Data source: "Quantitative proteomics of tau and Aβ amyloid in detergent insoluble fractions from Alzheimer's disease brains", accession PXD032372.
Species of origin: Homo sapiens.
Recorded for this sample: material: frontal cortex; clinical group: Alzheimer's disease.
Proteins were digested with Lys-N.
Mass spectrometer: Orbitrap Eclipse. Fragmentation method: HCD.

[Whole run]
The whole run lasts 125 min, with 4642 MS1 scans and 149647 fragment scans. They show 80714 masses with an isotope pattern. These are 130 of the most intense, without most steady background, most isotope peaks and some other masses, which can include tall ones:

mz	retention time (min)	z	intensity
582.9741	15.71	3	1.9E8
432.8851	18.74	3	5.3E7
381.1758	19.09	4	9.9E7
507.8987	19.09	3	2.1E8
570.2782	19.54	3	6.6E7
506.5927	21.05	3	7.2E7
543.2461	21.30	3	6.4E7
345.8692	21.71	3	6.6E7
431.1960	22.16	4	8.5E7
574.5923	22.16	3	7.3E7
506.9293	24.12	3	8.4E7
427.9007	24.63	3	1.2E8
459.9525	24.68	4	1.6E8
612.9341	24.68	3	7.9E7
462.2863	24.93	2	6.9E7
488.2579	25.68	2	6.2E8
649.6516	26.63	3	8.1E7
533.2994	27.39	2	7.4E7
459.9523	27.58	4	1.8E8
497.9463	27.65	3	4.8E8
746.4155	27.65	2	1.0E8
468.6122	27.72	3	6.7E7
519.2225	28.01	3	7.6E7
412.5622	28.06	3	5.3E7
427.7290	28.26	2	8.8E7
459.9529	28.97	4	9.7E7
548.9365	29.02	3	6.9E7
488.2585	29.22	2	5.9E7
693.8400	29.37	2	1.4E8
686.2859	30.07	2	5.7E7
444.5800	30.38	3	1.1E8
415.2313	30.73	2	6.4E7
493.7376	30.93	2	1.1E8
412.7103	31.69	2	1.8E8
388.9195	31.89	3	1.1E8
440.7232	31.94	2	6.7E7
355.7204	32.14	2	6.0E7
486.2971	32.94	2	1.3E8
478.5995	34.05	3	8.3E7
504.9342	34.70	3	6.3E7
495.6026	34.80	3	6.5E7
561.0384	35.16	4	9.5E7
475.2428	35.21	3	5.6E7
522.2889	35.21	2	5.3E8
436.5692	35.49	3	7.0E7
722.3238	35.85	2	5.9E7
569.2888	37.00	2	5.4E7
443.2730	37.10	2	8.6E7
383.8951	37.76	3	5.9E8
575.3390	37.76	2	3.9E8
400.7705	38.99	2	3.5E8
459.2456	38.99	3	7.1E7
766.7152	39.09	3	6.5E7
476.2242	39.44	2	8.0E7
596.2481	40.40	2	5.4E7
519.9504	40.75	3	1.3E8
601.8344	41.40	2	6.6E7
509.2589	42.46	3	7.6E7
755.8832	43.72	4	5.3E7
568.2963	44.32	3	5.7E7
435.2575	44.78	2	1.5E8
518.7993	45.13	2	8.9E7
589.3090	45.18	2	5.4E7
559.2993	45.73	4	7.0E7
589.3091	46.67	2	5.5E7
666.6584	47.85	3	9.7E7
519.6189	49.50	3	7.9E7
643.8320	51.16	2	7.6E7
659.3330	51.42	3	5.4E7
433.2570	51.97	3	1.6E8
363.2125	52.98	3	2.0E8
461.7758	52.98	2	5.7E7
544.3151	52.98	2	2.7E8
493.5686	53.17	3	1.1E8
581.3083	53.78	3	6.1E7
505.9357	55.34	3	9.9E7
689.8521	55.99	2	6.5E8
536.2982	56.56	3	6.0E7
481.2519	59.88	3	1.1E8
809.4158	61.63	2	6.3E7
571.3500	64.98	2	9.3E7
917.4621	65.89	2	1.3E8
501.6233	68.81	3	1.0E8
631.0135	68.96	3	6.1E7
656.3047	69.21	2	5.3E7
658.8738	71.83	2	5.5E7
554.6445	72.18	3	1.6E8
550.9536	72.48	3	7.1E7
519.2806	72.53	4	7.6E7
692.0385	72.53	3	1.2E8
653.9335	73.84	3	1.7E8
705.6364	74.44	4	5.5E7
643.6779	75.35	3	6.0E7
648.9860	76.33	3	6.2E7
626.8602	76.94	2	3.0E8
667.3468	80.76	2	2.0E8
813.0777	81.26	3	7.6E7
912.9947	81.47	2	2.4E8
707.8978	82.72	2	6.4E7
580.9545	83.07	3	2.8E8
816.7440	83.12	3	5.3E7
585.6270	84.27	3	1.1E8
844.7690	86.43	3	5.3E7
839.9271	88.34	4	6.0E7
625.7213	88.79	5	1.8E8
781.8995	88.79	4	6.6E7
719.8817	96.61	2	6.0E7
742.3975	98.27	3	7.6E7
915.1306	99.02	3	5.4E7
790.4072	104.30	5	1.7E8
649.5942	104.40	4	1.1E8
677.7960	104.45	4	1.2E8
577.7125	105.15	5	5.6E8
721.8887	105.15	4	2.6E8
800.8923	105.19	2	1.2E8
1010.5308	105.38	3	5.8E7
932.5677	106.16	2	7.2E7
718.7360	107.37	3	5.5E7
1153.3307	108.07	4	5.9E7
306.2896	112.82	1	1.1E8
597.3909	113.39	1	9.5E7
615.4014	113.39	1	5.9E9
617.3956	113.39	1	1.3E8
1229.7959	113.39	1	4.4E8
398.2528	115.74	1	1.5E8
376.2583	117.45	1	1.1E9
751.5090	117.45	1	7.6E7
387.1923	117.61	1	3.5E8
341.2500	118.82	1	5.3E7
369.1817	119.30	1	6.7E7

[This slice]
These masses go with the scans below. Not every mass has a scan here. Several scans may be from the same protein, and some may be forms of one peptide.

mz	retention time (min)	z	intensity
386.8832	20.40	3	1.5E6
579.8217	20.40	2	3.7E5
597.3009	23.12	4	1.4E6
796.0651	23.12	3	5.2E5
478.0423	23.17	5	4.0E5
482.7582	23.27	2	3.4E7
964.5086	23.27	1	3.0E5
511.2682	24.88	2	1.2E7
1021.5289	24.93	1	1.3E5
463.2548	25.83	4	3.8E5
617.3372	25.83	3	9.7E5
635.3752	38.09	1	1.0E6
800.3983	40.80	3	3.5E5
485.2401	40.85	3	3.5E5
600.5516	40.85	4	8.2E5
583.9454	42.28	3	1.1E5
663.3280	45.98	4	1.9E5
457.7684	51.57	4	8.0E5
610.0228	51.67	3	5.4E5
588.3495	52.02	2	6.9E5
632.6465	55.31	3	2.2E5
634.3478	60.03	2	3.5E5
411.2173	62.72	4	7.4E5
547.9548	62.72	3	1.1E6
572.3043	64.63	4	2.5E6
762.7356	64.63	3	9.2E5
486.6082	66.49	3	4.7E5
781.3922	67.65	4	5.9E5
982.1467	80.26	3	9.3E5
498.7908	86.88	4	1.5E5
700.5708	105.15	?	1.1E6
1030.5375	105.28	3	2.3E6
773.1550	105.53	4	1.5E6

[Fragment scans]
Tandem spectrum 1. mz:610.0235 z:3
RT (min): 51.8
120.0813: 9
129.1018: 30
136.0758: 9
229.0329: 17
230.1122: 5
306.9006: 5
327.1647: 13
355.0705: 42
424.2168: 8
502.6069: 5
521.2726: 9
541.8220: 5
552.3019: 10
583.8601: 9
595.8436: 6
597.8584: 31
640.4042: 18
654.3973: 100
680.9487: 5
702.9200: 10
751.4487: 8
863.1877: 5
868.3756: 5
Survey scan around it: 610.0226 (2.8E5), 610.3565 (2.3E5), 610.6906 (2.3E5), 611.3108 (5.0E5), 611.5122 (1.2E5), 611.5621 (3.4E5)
Explained peaks: 230.1122 y3 +PGG; 327.1647 y4 +P; 424.2168 y5 +P; 521.2726 y6 +P; 597.8584 b12++; 654.3973 b13++ +L; 702.9200 b14++ +P; 751.4487 b15++ +P
Match: KPRTARGGGLSLLPPPPGG
ID confidence: 0.90
Could also be: n/a

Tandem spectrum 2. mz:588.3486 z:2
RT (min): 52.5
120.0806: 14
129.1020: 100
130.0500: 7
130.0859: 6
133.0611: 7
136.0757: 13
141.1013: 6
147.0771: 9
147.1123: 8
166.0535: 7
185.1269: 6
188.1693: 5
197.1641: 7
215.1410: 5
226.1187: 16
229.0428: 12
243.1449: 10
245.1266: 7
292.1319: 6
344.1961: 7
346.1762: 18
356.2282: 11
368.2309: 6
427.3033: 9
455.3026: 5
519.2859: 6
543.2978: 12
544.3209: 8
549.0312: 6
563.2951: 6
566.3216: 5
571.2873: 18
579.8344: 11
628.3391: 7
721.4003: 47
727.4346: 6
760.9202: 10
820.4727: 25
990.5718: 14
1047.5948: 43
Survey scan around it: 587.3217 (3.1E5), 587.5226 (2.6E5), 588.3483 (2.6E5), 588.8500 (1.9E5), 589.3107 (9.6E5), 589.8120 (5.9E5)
Explained peaks: 721.4003 y7; 820.4727 y8 +V; 990.5718 y10 +GL; 1047.5948 y11 +G; 243.1449 b3 +KGG; 356.2282 b4 +L; 455.3026 b5 +V; 185.1269 y2-H2O; 226.1187 b3-NH3; 427.3033 a5; 579.8344 p-NH3++; 292.1319 internal GFS; 120.0806 immonium F
Match: KGGLVGFSRALA
ID confidence: 0.90
Could also be: n/a

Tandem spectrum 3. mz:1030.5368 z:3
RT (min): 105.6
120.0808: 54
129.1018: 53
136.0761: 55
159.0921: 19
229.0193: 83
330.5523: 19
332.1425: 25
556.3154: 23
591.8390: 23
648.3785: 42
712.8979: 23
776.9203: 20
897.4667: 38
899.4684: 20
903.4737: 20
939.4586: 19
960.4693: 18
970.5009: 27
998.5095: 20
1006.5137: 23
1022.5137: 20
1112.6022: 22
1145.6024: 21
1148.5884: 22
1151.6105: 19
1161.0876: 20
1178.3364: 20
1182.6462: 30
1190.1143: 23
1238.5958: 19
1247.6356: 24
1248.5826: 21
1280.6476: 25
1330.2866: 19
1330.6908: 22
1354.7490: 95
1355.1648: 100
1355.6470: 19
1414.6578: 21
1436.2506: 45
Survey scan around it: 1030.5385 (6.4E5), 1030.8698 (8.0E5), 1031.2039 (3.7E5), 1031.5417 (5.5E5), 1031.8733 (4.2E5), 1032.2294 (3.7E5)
Explained peaks: 1151.6105 y10; 1280.6476 y11 +E; 556.3154 b10++; 1182.6462 b11 +A; 591.8390 b11++; 648.3785 b12++ +L; 712.8979 b13++ +E; 776.9203 b14++ +Q; 998.5095 b18++; 1190.1143 b21++ +INR; 1436.2506 b25++; 136.0761 immonium Y
Match: KRTPMGIVLDALEQQEEGINRLTDYIS
ID confidence: 0.90
Could also be: n/a

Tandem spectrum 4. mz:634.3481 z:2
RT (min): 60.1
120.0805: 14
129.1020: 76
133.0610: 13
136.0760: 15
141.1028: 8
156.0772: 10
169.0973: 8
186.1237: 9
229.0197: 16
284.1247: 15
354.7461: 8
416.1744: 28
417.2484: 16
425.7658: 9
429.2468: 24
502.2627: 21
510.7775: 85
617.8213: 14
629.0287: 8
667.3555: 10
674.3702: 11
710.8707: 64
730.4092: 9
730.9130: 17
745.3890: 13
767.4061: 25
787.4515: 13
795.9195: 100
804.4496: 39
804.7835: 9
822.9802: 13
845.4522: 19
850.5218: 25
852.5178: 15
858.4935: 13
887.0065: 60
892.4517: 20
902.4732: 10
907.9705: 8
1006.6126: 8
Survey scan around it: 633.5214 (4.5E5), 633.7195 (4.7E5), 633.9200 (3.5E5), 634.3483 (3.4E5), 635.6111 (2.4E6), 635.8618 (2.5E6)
Explained peaks: 133.0610 y1 +N; 416.1744 y4 +PGE; 852.5178 b8; 1006.6126 b10 +PG
Match: KITGIEPLPGEN
ID confidence: 0.90
Could also be: n/a

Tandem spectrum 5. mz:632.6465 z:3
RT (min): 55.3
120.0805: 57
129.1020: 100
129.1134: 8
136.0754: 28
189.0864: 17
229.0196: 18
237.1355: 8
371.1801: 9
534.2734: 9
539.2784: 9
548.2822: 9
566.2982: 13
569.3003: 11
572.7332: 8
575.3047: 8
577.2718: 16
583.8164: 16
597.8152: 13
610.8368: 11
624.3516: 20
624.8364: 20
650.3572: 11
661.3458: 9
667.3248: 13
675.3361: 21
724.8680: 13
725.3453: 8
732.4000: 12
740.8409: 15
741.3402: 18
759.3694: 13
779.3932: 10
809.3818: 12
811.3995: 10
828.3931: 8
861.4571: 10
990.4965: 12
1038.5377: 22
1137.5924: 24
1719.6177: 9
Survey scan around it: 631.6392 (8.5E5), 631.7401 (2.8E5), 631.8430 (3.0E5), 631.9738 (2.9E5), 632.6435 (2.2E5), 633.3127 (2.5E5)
Explained peaks: 732.4000 y6; 861.4571 y7 +E; 990.4965 y8 +E; 759.3694 b7; 129.1020 y1-H2O; 741.3402 b7-H2O; 371.1801 b7-H2O++; 120.0805 immonium F
Match: KAESQNTFEETELELK
ID confidence: 0.90
Could also be: n/a

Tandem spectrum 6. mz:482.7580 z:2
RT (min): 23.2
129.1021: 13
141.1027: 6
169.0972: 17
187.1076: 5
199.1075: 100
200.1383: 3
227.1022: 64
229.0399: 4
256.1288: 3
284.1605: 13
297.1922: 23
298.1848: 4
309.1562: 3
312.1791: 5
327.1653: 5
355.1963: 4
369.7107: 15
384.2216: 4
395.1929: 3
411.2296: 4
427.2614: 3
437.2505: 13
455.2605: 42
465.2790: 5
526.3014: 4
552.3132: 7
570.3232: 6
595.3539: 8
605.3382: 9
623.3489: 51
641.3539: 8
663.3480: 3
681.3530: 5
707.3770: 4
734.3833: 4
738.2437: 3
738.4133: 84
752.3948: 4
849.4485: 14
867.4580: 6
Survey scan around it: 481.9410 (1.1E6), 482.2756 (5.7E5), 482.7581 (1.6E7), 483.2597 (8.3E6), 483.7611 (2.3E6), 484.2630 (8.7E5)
Explained peaks: 187.1076 y2 +AP; 284.1605 y3 +P; 355.1963 y4 +A; 570.3232 y6 +KS; 641.3539 y7 +A; 738.4133 y8 +P; 369.7107 y8++; 867.4580 y9 +E; 227.1022 b2 +PE; 395.1929 b4 +PA; 681.3530 b7 +KSA; 849.4485 b9 +PA; 169.0972 y2-H2O; 552.3132 y6-H2O; 623.3489 y7-H2O; 312.1791 y7-H2O++; 663.3480 b7-H2O; 199.1075 a2; 200.1383 internal AK; 256.1288 internal SAP; 297.1922 internal PAK; 327.1653 internal SAPA; 384.2216 internal PAKS; 455.2605 internal PAKSA
Match: PEPAKSAPAP
ID confidence: 0.99
Could also be: n/a

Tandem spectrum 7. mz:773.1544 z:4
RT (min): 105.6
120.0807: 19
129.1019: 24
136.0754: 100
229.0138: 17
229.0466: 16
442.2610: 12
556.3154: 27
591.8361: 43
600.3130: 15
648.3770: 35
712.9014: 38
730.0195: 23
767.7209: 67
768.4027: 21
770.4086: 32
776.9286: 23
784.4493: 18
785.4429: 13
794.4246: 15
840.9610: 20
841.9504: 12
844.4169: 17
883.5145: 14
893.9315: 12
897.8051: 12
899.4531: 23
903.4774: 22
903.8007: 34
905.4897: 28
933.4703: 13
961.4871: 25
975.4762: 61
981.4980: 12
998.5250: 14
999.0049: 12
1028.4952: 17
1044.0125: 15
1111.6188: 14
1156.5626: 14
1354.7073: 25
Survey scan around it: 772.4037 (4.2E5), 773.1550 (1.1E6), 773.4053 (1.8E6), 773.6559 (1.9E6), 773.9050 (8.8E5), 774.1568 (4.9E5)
The same neutral mass as scan 3, in a different charge state and at about the same time. The peaks in common include that scan's b10++, b11++, b12++, b13++, b14++ and b18++.
Explained peaks: 981.4980 y8; 784.4493 b7; 883.5145 b8 +V; 442.2610 b8++; 1111.6188 b10 +LD; 556.3154 b10++; 591.8361 b11++ +A; 648.3770 b12++ +L; 712.9014 b13++ +E; 776.9286 b14++ +Q; 840.9610 b15++ +Q; 905.4897 b16++ +E; 998.5250 b18++ +EG; 1354.7073 b24++; 903.4774 b24+++; 768.4027 b14-NH3++; 961.4871 b17-NH3++; 136.0754 immonium Y
Match: KRTPMGIVLDALEQQEEGINRLTDYIS
ID confidence: 0.90
Could also be: n/a

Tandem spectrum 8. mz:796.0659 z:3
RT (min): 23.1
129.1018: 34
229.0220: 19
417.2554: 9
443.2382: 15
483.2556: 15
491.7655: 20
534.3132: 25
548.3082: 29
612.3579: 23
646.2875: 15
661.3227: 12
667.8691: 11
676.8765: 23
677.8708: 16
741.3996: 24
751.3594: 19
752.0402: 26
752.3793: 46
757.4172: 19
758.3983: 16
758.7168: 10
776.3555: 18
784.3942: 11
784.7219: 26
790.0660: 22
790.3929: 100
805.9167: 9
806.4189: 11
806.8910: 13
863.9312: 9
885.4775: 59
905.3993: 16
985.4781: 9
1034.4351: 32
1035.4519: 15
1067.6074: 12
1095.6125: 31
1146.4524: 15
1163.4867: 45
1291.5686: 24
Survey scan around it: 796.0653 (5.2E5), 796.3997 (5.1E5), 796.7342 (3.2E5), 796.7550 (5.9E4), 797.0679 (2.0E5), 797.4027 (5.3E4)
Explained peaks: 417.2554 y3 +RKN; 661.3227 y5 +ED; 776.3555 y6 +D; 905.3993 y7 +E; 1034.4351 y8 +E; 1163.4867 y9 +E; 1291.5686 y10 +K; 646.2875 y10++; 751.3594 y12++ +PL; 757.4172 b6; 885.4775 b7 +Q; 443.2382 b7++; 491.7655 b8++ +P; 1095.6125 b9 +L; 548.3082 b9++; 612.3579 b10++ +K; 676.8765 b11++ +E; 741.3996 b12++ +E; 805.9167 b13++ +E; 985.4781 b16++ +DED; 1146.4524 y9-NH3; 483.2556 b8-NH3++; 667.8691 b11-H2O++; 790.0660 p-H2O+++; 790.3929 p-NH3+++; 806.4189 b13++ M+1
Match: KERITEQPLKEEEDEDRKN
ID confidence: 0.99
Could also be: n/a

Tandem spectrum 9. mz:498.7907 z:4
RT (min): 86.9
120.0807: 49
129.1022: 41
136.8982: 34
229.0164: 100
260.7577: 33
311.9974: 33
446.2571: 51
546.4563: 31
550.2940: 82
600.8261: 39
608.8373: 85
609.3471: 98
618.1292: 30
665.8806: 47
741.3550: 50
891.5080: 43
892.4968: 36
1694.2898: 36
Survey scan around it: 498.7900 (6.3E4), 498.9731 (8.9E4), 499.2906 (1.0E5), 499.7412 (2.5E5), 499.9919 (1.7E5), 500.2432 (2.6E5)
Explained peaks: 550.2940 y4; 891.5080 b8; 446.2571 b8++; 608.8373 b11++ +PID; 120.0807 immonium F
Match: KRLLAGDHPIDLLLRDF
ID confidence: 0.60
Could also be: n/a

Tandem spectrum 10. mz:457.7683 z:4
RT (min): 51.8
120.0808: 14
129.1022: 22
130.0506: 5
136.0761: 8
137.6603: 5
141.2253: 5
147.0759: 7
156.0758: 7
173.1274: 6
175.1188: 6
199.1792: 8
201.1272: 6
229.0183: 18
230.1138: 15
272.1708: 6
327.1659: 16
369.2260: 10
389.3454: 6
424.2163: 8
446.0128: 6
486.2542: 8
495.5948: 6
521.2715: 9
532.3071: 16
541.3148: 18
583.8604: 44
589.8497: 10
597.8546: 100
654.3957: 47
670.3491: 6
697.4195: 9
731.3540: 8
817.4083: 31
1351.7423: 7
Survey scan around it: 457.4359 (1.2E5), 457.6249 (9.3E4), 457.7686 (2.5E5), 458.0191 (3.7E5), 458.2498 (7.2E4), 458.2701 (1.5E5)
Same neutral mass as scan 1, in a different charge state and at about the same time. The peaks in common include that scan's b12++, b13++, y3, y4, y5 and y6.
Explained peaks: 230.1138 y3 +PGG; 327.1659 y4 +P; 424.2163 y5 +P; 521.2715 y6 +P; 541.3148 b11++; 597.8546 b12++ +L; 654.3957 b13++ +L; 532.3071 b11-H2O++
Match: KPRTARGGGLSLLPPPPGG
ID confidence: 0.90
Could also be: n/a

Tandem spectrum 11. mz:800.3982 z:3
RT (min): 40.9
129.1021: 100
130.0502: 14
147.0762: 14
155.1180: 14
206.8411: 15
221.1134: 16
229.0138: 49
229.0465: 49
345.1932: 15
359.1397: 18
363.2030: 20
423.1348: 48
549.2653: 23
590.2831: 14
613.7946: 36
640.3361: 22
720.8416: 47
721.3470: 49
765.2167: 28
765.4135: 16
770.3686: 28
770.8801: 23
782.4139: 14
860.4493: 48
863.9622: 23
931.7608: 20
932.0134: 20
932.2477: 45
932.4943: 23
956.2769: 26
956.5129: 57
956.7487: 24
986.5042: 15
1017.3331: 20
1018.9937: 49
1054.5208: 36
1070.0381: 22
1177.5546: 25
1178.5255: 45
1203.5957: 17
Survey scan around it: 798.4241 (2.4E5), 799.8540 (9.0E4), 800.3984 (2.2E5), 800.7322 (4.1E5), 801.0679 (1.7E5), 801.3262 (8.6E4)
Explained peaks: 221.1134 y2 +TT; 860.4493 y8; 1018.9937 y20++; 363.2030 b3 +KYA; 549.2653 b11++; 613.7946 b12++ +E; 720.8416 b14++ +VD; 770.3686 b15++ +V; 1054.5208 b20++; 345.1932 b3-H2O; 721.3470 b14++ M+1
Match: KYAPISGGDHAEVDVPKSQQATT
ID confidence: 0.90
Could also be: n/a

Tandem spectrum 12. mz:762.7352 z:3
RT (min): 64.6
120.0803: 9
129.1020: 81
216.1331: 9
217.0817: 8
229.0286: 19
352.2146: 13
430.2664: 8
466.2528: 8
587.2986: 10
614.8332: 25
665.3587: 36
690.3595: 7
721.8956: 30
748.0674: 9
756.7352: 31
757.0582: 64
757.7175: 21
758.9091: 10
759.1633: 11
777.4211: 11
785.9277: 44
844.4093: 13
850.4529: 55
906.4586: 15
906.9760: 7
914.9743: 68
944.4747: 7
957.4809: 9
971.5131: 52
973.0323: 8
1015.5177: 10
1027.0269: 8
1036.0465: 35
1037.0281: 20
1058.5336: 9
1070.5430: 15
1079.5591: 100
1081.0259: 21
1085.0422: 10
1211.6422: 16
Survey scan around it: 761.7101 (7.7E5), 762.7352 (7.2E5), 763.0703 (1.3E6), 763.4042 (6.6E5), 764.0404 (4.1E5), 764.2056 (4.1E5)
Explained peaks: 352.2146 y6++; 614.8332 y11++; 665.3587 y12++ +T; 721.8956 y13++ +L; 785.9277 y14++ +Q; 850.4529 y15++ +E; 914.9743 y16++ +E; 971.5131 y17++ +L; 1036.0465 y18++ +E; 1079.5591 y19++ +S; 216.1331 b2 +KS; 587.2986 b5 +ELE; 844.4093 b7 +EQ; 957.4809 b8 +L; 1058.5336 b9 +T; 944.4747 y8-NH3; 1015.5177 y9-NH3; 1211.6422 y11-NH3; 777.4211 y14-NH3++; 906.4586 y16-NH3++; 1027.0269 y18-H2O++; 1070.5430 y19-H2O++; 756.7352 p-H2O+++; 757.0582 p-NH3+++; 217.0817 internal SE
Match: KSELEEQLTPVAEETRARLS
ID confidence: 0.99
Could also be: n/a

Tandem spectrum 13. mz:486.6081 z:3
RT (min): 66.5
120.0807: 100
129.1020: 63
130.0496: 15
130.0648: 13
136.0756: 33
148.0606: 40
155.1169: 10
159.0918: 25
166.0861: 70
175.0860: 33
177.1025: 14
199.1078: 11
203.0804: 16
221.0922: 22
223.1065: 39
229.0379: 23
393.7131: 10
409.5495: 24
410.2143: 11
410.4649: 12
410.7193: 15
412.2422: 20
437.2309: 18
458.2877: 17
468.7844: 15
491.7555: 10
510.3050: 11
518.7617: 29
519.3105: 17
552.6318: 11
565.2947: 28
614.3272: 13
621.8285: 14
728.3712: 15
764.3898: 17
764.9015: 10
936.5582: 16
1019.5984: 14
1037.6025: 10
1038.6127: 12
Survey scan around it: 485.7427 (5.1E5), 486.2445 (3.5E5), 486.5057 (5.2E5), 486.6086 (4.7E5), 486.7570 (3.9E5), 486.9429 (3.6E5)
Explained peaks: 166.0861 y1 +F; 223.1065 y2 +G; 412.2422 b7++; 936.5582 b8 +L; 468.7844 b8++; 1037.6025 b9 +T; 519.3105 b9++; 1019.5984 b9-H2O; 510.3050 b9-H2O++; 120.0807 immonium F; 1038.6127 b9 M+1
Match: KPRDLNVLTPTGF
ID confidence: 0.90
Could also be: n/a

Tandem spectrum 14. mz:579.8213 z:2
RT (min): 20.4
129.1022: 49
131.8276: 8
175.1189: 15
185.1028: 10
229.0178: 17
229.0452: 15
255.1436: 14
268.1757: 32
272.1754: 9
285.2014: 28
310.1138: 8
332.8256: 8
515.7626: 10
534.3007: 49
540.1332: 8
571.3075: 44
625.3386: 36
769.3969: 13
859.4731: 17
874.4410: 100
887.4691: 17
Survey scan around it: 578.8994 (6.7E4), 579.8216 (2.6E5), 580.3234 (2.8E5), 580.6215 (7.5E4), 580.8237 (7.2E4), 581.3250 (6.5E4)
Explained peaks: 175.1189 y1 +R; 534.3007 y4 +YVP; 874.4410 y8; 285.2014 b2 +KR; 625.3386 b6; 887.4691 b8 +YV; 255.1436 y2-NH3; 268.1757 b2-NH3; 859.4731 a8; 571.3075 p-NH3++
Match: KRPAGDYVPR
ID confidence: 0.90
Could also be: n/a

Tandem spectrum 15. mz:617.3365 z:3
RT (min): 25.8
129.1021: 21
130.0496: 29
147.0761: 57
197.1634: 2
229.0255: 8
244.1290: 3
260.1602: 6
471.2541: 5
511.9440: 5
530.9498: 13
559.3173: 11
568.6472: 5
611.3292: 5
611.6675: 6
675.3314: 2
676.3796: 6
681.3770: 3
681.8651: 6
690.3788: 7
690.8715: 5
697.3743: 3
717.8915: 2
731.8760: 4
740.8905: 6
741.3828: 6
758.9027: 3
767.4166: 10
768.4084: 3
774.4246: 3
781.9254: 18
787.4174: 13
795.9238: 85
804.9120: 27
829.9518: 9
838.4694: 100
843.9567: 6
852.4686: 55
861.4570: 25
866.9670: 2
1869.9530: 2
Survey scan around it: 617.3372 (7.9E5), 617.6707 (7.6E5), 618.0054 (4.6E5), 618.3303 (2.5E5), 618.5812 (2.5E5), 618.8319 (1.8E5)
Explained peaks: 147.0761 y1 +Q; 260.1602 y2 +L; 471.2541 y5 +PGG; 697.3743 y15++; 740.8905 y16++ +S; 804.9120 y17++ +Q; 861.4570 y18++ +L; 690.3788 b14++; 767.4166 b16++ +PG; 795.9238 b17++ +G; 852.4686 b18++ +L; 130.0496 y1-NH3; 731.8760 y16-H2O++; 681.3770 b14-H2O++; 681.8651 b14-NH3++; 758.9027 b16-NH3++; 787.4174 b17-NH3++; 843.9567 b18-NH3++; 611.3292 p-H2O+++; 611.6675 p-NH3+++
Match: KLQSPSRARGPGGSPGGLQ
ID confidence: 0.90
Could also be: n/a

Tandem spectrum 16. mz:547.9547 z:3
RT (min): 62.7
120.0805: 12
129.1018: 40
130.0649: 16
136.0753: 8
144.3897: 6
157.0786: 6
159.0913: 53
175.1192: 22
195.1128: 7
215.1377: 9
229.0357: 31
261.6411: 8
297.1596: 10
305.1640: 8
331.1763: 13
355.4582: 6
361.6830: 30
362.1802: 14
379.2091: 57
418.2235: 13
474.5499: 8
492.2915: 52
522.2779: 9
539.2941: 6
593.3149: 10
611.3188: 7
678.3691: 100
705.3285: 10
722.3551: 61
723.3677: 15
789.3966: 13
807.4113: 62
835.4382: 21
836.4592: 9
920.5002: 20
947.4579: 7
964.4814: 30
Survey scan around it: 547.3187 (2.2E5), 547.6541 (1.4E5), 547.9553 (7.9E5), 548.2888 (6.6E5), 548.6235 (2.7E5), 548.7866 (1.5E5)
Explained peaks: 175.1192 y1 +R; 379.2091 y3 +GF; 492.2915 y4 +L; 678.3691 y5 +W; 807.4113 y6 +E; 920.5002 y7 +I; 522.2779 b5; 261.6411 b5++; 593.3149 b6 +A; 297.1596 b6++; 722.3551 b7 +E; 361.6830 b7++; 835.4382 b8 +I; 418.2235 b8++; 964.4814 b9 +E; 305.1640 y2-NH3; 362.1802 y3-NH3; 331.1763 y5-NH3++; 789.3966 y6-H2O; 705.3285 b7-NH3; 947.4579 b9-NH3; 120.0805 immonium F; 159.0913 immonium W
Match: KGHQAAEIEWLGFR
ID confidence: 0.99
Could also be: n/a

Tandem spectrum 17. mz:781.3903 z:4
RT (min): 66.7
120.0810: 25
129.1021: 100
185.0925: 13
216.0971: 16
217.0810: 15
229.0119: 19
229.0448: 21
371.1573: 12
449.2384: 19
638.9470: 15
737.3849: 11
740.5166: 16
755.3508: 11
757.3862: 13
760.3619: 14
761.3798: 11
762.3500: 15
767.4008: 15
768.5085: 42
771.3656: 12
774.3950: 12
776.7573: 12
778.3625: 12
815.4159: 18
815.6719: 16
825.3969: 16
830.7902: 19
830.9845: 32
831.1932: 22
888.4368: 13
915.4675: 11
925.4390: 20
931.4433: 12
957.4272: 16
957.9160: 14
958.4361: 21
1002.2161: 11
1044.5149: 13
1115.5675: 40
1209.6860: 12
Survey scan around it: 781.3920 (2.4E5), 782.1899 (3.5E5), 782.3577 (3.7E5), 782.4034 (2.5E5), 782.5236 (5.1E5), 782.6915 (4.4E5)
Explained peaks: none
Match: unidentified

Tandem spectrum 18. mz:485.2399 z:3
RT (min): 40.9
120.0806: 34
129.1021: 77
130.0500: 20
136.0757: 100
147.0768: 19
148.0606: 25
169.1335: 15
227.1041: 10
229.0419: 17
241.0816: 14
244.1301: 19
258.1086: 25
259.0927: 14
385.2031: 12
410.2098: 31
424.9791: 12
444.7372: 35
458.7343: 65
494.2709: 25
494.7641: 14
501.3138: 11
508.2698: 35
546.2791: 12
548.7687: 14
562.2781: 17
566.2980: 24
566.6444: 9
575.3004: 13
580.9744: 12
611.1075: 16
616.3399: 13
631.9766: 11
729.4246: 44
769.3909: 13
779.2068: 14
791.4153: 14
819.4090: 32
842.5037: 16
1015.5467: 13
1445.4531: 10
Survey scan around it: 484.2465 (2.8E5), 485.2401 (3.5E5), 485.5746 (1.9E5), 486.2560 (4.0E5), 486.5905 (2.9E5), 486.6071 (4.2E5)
Explained peaks: 148.0606 y1 +E; 819.4090 b8; 410.2098 b8++; 458.7343 b9++ +P; 508.2698 b10++ +V; 130.0500 y1-H2O; 258.1086 y2-H2O; 259.0927 y2-NH3; 791.4153 a8; 120.0806 immonium F; 136.0757 immonium Y
Match: KGRASDGFPVYQE
ID confidence: 0.90
Could also be: n/a

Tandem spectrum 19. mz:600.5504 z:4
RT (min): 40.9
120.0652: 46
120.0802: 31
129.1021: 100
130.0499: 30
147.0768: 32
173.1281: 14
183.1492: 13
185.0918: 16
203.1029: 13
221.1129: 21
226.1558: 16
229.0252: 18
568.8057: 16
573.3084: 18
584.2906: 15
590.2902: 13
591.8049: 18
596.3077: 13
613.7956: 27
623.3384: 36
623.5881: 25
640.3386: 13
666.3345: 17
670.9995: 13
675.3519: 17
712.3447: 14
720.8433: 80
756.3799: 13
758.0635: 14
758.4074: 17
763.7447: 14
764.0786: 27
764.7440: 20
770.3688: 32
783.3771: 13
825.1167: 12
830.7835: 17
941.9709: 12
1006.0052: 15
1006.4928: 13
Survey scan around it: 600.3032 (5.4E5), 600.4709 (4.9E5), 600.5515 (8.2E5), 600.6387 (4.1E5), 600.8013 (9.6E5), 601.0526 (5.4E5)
Same neutral mass as scan 11, at another charge and at about the same time. Recurring here: scan 11's b12++, b14++, b15++ and y2.
Explained peaks: 120.0652 y1 +T; 221.1129 y2 +T; 613.7956 b12++; 720.8433 b14++ +VD; 770.3688 b15++ +V; 203.1029 y2-H2O; 640.3386 internal PKSQQA
Match: KYAPISGGDHAEVDVPKSQQATT
ID confidence: 0.60
Could also be: n/a

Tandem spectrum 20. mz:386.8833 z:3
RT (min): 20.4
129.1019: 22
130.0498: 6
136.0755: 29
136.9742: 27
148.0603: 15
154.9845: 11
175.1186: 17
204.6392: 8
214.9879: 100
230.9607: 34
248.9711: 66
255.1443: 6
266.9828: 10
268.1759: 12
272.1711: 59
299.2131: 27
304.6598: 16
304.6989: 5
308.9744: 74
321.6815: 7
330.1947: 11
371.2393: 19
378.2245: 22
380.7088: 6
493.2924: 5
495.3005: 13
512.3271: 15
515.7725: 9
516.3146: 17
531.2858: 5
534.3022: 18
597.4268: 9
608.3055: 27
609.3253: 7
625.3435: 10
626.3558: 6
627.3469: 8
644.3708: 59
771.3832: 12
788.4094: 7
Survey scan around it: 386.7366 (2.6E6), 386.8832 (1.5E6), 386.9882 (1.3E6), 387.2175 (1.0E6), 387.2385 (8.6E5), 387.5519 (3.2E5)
The same neutral mass as scan 14, at another charge and at about the same time. The peaks in common include that scan's b6, y1 and y4.
Explained peaks: 175.1186 y1 +R; 272.1711 y2 +P; 371.2393 y3 +V; 534.3022 y4 +Y; 515.7725 y9++; 625.3435 b6; 788.4094 b7 +Y; 255.1443 y2-NH3; 268.1759 b2-NH3; 493.2924 b5-NH3; 304.6598 b6-NH3++; 771.3832 b7-NH3; 136.0755 immonium Y
Match: KRPAGDYVPR
ID confidence: 0.99
Could also be: n/a

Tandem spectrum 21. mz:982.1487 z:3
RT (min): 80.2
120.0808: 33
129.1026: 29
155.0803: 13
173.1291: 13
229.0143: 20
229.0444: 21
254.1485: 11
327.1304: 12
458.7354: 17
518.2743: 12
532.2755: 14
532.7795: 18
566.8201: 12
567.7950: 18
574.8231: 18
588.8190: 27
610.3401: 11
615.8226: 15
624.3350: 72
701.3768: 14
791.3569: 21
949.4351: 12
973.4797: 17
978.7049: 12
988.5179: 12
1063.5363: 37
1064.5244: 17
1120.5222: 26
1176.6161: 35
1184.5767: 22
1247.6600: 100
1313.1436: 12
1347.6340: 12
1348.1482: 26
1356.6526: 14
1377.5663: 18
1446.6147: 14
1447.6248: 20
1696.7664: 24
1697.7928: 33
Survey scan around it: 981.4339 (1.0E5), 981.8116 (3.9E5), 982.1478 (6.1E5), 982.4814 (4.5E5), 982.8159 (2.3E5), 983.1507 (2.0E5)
Explained peaks: 1696.7664 y16; 129.1026 b2++ +KK; 458.7354 b8++; 1063.5363 b9 +F; 532.2755 b9++; 1176.6161 b10 +L; 588.8190 b10++; 1247.6600 b11 +A; 624.3350 b11++; 701.3768 b13++ +PG; 615.8226 b11-NH3++; 1347.6340 b25-NH3++; 155.0803 internal PG; 254.1485 internal PGV; 120.0808 immonium F; 532.7795 b9++ M+1
Match: KKLSENTDFLAPGVSSFTDSNQQESIT as its M+1 isotope
ID confidence: 0.50
Could also be: KKLSENTDFLAPGVSSFTDSN[+0.9840]QQESIT (confidence 0.05)
The extra dalton could be deamidation or an isotope peak.

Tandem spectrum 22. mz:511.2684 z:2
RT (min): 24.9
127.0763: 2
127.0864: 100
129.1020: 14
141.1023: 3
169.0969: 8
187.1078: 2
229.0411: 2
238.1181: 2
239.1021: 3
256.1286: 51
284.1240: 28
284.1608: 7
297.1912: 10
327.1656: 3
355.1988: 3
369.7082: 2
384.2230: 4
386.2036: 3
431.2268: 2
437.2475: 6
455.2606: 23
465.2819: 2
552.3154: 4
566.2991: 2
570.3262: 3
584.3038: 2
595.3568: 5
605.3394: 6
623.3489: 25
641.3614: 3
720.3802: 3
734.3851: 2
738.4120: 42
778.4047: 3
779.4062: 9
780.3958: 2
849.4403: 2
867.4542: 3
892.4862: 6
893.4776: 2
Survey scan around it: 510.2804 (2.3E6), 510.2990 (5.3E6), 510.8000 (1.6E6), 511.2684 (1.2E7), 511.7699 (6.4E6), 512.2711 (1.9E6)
Compared with scan 6, the neutral mass is about 57.02 Da heavier. Shared peaks include that scan's y2, y3, y4, y6, y7, y8, y8++ and y9. Moved by the same mass: that scan's b2 to 284.1240.
Explained peaks: 187.1078 y2 +AP; 284.1608 y3 +P; 355.1988 y4 +A; 570.3262 y6 +KS; 641.3614 y7 +A; 738.4120 y8 +P; 369.7082 y8++; 867.4542 y9 +E; 284.1240 b2 +[+57.0215]-PE; 169.0969 y2-H2O; 552.3154 y6-H2O; 623.3489 y7-H2O; 849.4403 y9-H2O; 720.3802 b7-H2O; 127.0864 a1; 256.1286 a2; 297.1912 internal PAK; 327.1656 internal SAPA; 384.2230 internal PAKS; 455.2606 internal PAKSA
Match: [+57.0215]-PEPAKSAPAP
ID confidence: 0.85
Could also be: n/a

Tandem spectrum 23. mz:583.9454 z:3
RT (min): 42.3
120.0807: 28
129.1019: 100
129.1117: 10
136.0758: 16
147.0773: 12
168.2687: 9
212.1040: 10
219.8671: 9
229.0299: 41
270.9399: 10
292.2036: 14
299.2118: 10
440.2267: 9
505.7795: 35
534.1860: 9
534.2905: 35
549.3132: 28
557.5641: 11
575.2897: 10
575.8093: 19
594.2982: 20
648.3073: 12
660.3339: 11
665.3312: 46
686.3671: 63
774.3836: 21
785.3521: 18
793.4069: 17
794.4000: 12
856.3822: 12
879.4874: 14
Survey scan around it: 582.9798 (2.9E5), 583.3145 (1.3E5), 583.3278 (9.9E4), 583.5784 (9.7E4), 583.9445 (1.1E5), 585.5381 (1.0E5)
Explained peaks: 147.0773 y1 +Q; 594.2982 y5; 665.3312 y6 +A; 793.4069 y7 +Q; 785.3521 b7; 856.3822 b8 +A; 648.3073 y6-NH3; 120.0807 immonium F; 136.0758 immonium Y
Match: KYDSGSFATQAYRGAQ
ID confidence: 0.90
Could also be: n/a

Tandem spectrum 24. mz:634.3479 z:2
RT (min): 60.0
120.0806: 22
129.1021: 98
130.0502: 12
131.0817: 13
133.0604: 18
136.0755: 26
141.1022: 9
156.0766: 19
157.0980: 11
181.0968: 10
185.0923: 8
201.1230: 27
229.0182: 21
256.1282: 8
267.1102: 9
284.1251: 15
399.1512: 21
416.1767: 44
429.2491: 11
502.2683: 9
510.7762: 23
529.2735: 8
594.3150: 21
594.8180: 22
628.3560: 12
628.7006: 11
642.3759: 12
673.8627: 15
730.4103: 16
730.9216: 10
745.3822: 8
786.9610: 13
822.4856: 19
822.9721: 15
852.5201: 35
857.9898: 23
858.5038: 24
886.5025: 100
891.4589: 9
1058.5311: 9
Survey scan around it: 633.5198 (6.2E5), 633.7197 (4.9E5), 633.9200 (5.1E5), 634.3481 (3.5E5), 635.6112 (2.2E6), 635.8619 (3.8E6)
Same precursor as scan 4 and at about the same time. Recurring here: scan 4's b8, y1 and y4.
Explained peaks: 133.0604 y1 +N; 416.1767 y4 +PGE; 642.3759 b6; 852.5201 b8 +PL; 399.1512 y4-NH3
Match: KITGIEPLPGEN
ID confidence: 0.90
Could also be: n/a

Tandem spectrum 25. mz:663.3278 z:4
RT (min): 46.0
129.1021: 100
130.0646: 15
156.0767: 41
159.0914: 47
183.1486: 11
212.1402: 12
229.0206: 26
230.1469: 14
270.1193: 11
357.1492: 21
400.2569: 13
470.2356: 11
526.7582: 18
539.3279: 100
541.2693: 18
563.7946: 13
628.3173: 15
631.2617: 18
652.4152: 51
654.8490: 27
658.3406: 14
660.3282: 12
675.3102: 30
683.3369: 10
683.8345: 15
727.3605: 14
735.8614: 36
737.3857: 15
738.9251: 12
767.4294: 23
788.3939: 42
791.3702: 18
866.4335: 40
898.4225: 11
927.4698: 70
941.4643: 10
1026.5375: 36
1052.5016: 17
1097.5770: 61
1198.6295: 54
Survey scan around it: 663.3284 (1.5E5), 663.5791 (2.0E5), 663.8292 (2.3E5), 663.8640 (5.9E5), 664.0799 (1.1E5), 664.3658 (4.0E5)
Explained peaks: 156.0767 y1 +H; 270.1193 y2 +N; 357.1492 y3 +S; 470.2356 y4 +I; 541.2693 y5 +A; 941.4643 y9; 563.7946 y11++ +GK; 628.3173 y12++ +E; 735.8614 y14++ +SQ; 737.3857 b6; 866.4335 b7 +E; 1052.5016 b8 +W; 526.7582 b8++; 791.3702 b13++; 683.3369 y13-H2O++; 683.8345 y13-NH3++; 727.3605 y14-NH3++; 159.0914 immonium W
Match: KHIQETEWQSQEGKTGLEAISNH
ID confidence: 0.99
Could also be: n/a
Probable second peptide in the scan: KTAVC[+57.0215]DIPPRGL [z=2] - 230.1469 b2; 400.2569 b4; 539.3279 y5; 652.4152 y6; 675.3102 b6; 788.3939 b7; 927.4698 y8; 1026.5375 y9; 1097.5770 y10

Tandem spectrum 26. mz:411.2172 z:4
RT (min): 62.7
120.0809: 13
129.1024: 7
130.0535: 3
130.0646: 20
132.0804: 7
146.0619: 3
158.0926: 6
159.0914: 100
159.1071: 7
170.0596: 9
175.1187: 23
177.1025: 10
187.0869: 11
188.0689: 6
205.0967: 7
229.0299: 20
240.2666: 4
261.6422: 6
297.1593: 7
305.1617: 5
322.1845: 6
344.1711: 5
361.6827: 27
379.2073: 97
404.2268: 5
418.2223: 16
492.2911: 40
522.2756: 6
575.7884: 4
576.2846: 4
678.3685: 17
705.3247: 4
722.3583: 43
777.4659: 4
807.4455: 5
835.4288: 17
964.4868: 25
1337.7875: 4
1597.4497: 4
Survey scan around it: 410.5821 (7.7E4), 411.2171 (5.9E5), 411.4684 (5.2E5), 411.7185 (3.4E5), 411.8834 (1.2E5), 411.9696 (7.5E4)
Same neutral mass as scan 16, at another charge and at about the same time. Shared peaks include that scan's b7++, b8, b8++, b9, y1, y3, y4 and y5.
Explained peaks: 175.1187 y1 +R; 322.1845 y2 +F; 379.2073 y3 +G; 492.2911 y4 +L; 678.3685 y5 +W; 522.2756 b5; 261.6422 b5++; 297.1593 b6++ +A; 722.3583 b7 +E; 361.6827 b7++; 835.4288 b8 +I; 418.2223 b8++; 964.4868 b9 +E; 575.7884 b10++ +W; 158.0926 y1-NH3; 305.1617 y2-NH3; 576.2846 b6-NH3; 705.3247 b7-NH3; 807.4455 a8; 177.1025 internal GF-CO; 205.0967 internal GF; 120.0809 immonium F; 159.0914 immonium W
Match: KGHQAAEIEWLGFR
ID confidence: 0.99
Could also be: n/a

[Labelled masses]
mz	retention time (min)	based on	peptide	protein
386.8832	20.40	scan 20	KRPAGDYVPR	TCEAL6
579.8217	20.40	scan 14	KRPAGDYVPR	TCEAL6
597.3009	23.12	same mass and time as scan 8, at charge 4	KERITEQPLKEEEDEDRKN	ERMN
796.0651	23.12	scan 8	KERITEQPLKEEEDEDRKN	ERMN
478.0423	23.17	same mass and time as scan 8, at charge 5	KERITEQPLKEEEDEDRKN	ERMN
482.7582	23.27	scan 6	PEPAKSAPAP	H2BC11 (or a close relative)
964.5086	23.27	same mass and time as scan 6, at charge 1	PEPAKSAPAP	H2BC11 (or a close relative)
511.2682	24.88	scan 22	[+57.0215]-PEPAKSAPAP	H2BC11 (or a close relative)
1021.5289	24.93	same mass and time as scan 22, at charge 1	[+57.0215]-PEPAKSAPAP	H2BC11 (or a close relative)
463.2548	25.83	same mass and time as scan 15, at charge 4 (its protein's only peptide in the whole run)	KLQSPSRARGPGGSPGGLQ	PPP1R14A (rests on one peptide)
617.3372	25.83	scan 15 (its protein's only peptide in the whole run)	KLQSPSRARGPGGSPGGLQ	PPP1R14A (rests on one peptide)
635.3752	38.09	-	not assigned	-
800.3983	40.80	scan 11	KYAPISGGDHAEVDVPKSQQATT	TNC
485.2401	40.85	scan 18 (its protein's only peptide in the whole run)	KGRASDGFPVYQE	ANKMY2 (rests on one peptide)
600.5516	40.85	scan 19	KYAPISGGDHAEVDVPKSQQATT (uncertain)	TNC, if the peptide is right
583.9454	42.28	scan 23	KYDSGSFATQAYRGAQ	KIAA1191
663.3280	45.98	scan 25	KHIQETEWQSQEGKTGLEAISNH	SPARCL1
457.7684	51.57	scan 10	KPRTARGGGLSLLPPPPGG	NECAP1
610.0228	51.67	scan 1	KPRTARGGGLSLLPPPPGG	NECAP1
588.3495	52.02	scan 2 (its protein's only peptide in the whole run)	KGGLVGFSRALA	CBR4 (rests on one peptide)
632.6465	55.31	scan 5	KAESQNTFEETELELK	WDR44
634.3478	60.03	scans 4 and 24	KITGIEPLPGEN	WDR44
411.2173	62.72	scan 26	KGHQAAEIEWLGFR	ERMN
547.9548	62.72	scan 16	KGHQAAEIEWLGFR	ERMN
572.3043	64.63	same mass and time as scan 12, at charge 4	KSELEEQLTPVAEETRARLS	APOE
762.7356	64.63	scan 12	KSELEEQLTPVAEETRARLS	APOE
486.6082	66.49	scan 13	KPRDLNVLTPTGF	KIAA1191
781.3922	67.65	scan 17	not assigned	-
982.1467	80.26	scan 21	KKLSENTDFLAPGVSSFTDSNQQESIT as its M+1 isotope (uncertain)	SPARCL1, if the peptide is right
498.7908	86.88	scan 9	KRLLAGDHPIDLLLRDF (uncertain)	SPARCL1, if the peptide is right
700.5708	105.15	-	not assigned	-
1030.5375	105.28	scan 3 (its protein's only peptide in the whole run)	KRTPMGIVLDALEQQEEGINRLTDYIS	ARL6IP5 (rests on one peptide)
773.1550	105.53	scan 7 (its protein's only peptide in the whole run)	KRTPMGIVLDALEQQEEGINRLTDYIS	ARL6IP5 (rests on one peptide)

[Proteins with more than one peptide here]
- Scans 4, 5 and 24: 2 peptides of WD repeat-containing protein 44 (WDR44, Q5JSH3). These scans cover residues 123-138 and 744-755 of its 913 residues.
- Scans 8, 16 and 26: 2 peptides of Ermin (ERMN, Q8TAM6). These scans cover residues 131-163 of its 284 residues.
- Scans 13 and 23: 2 peptides of Putative monooxygenase p33MONOX (KIAA1191, Q96A73). These scans cover residues 233-248 and 293-305 of its 305 residues.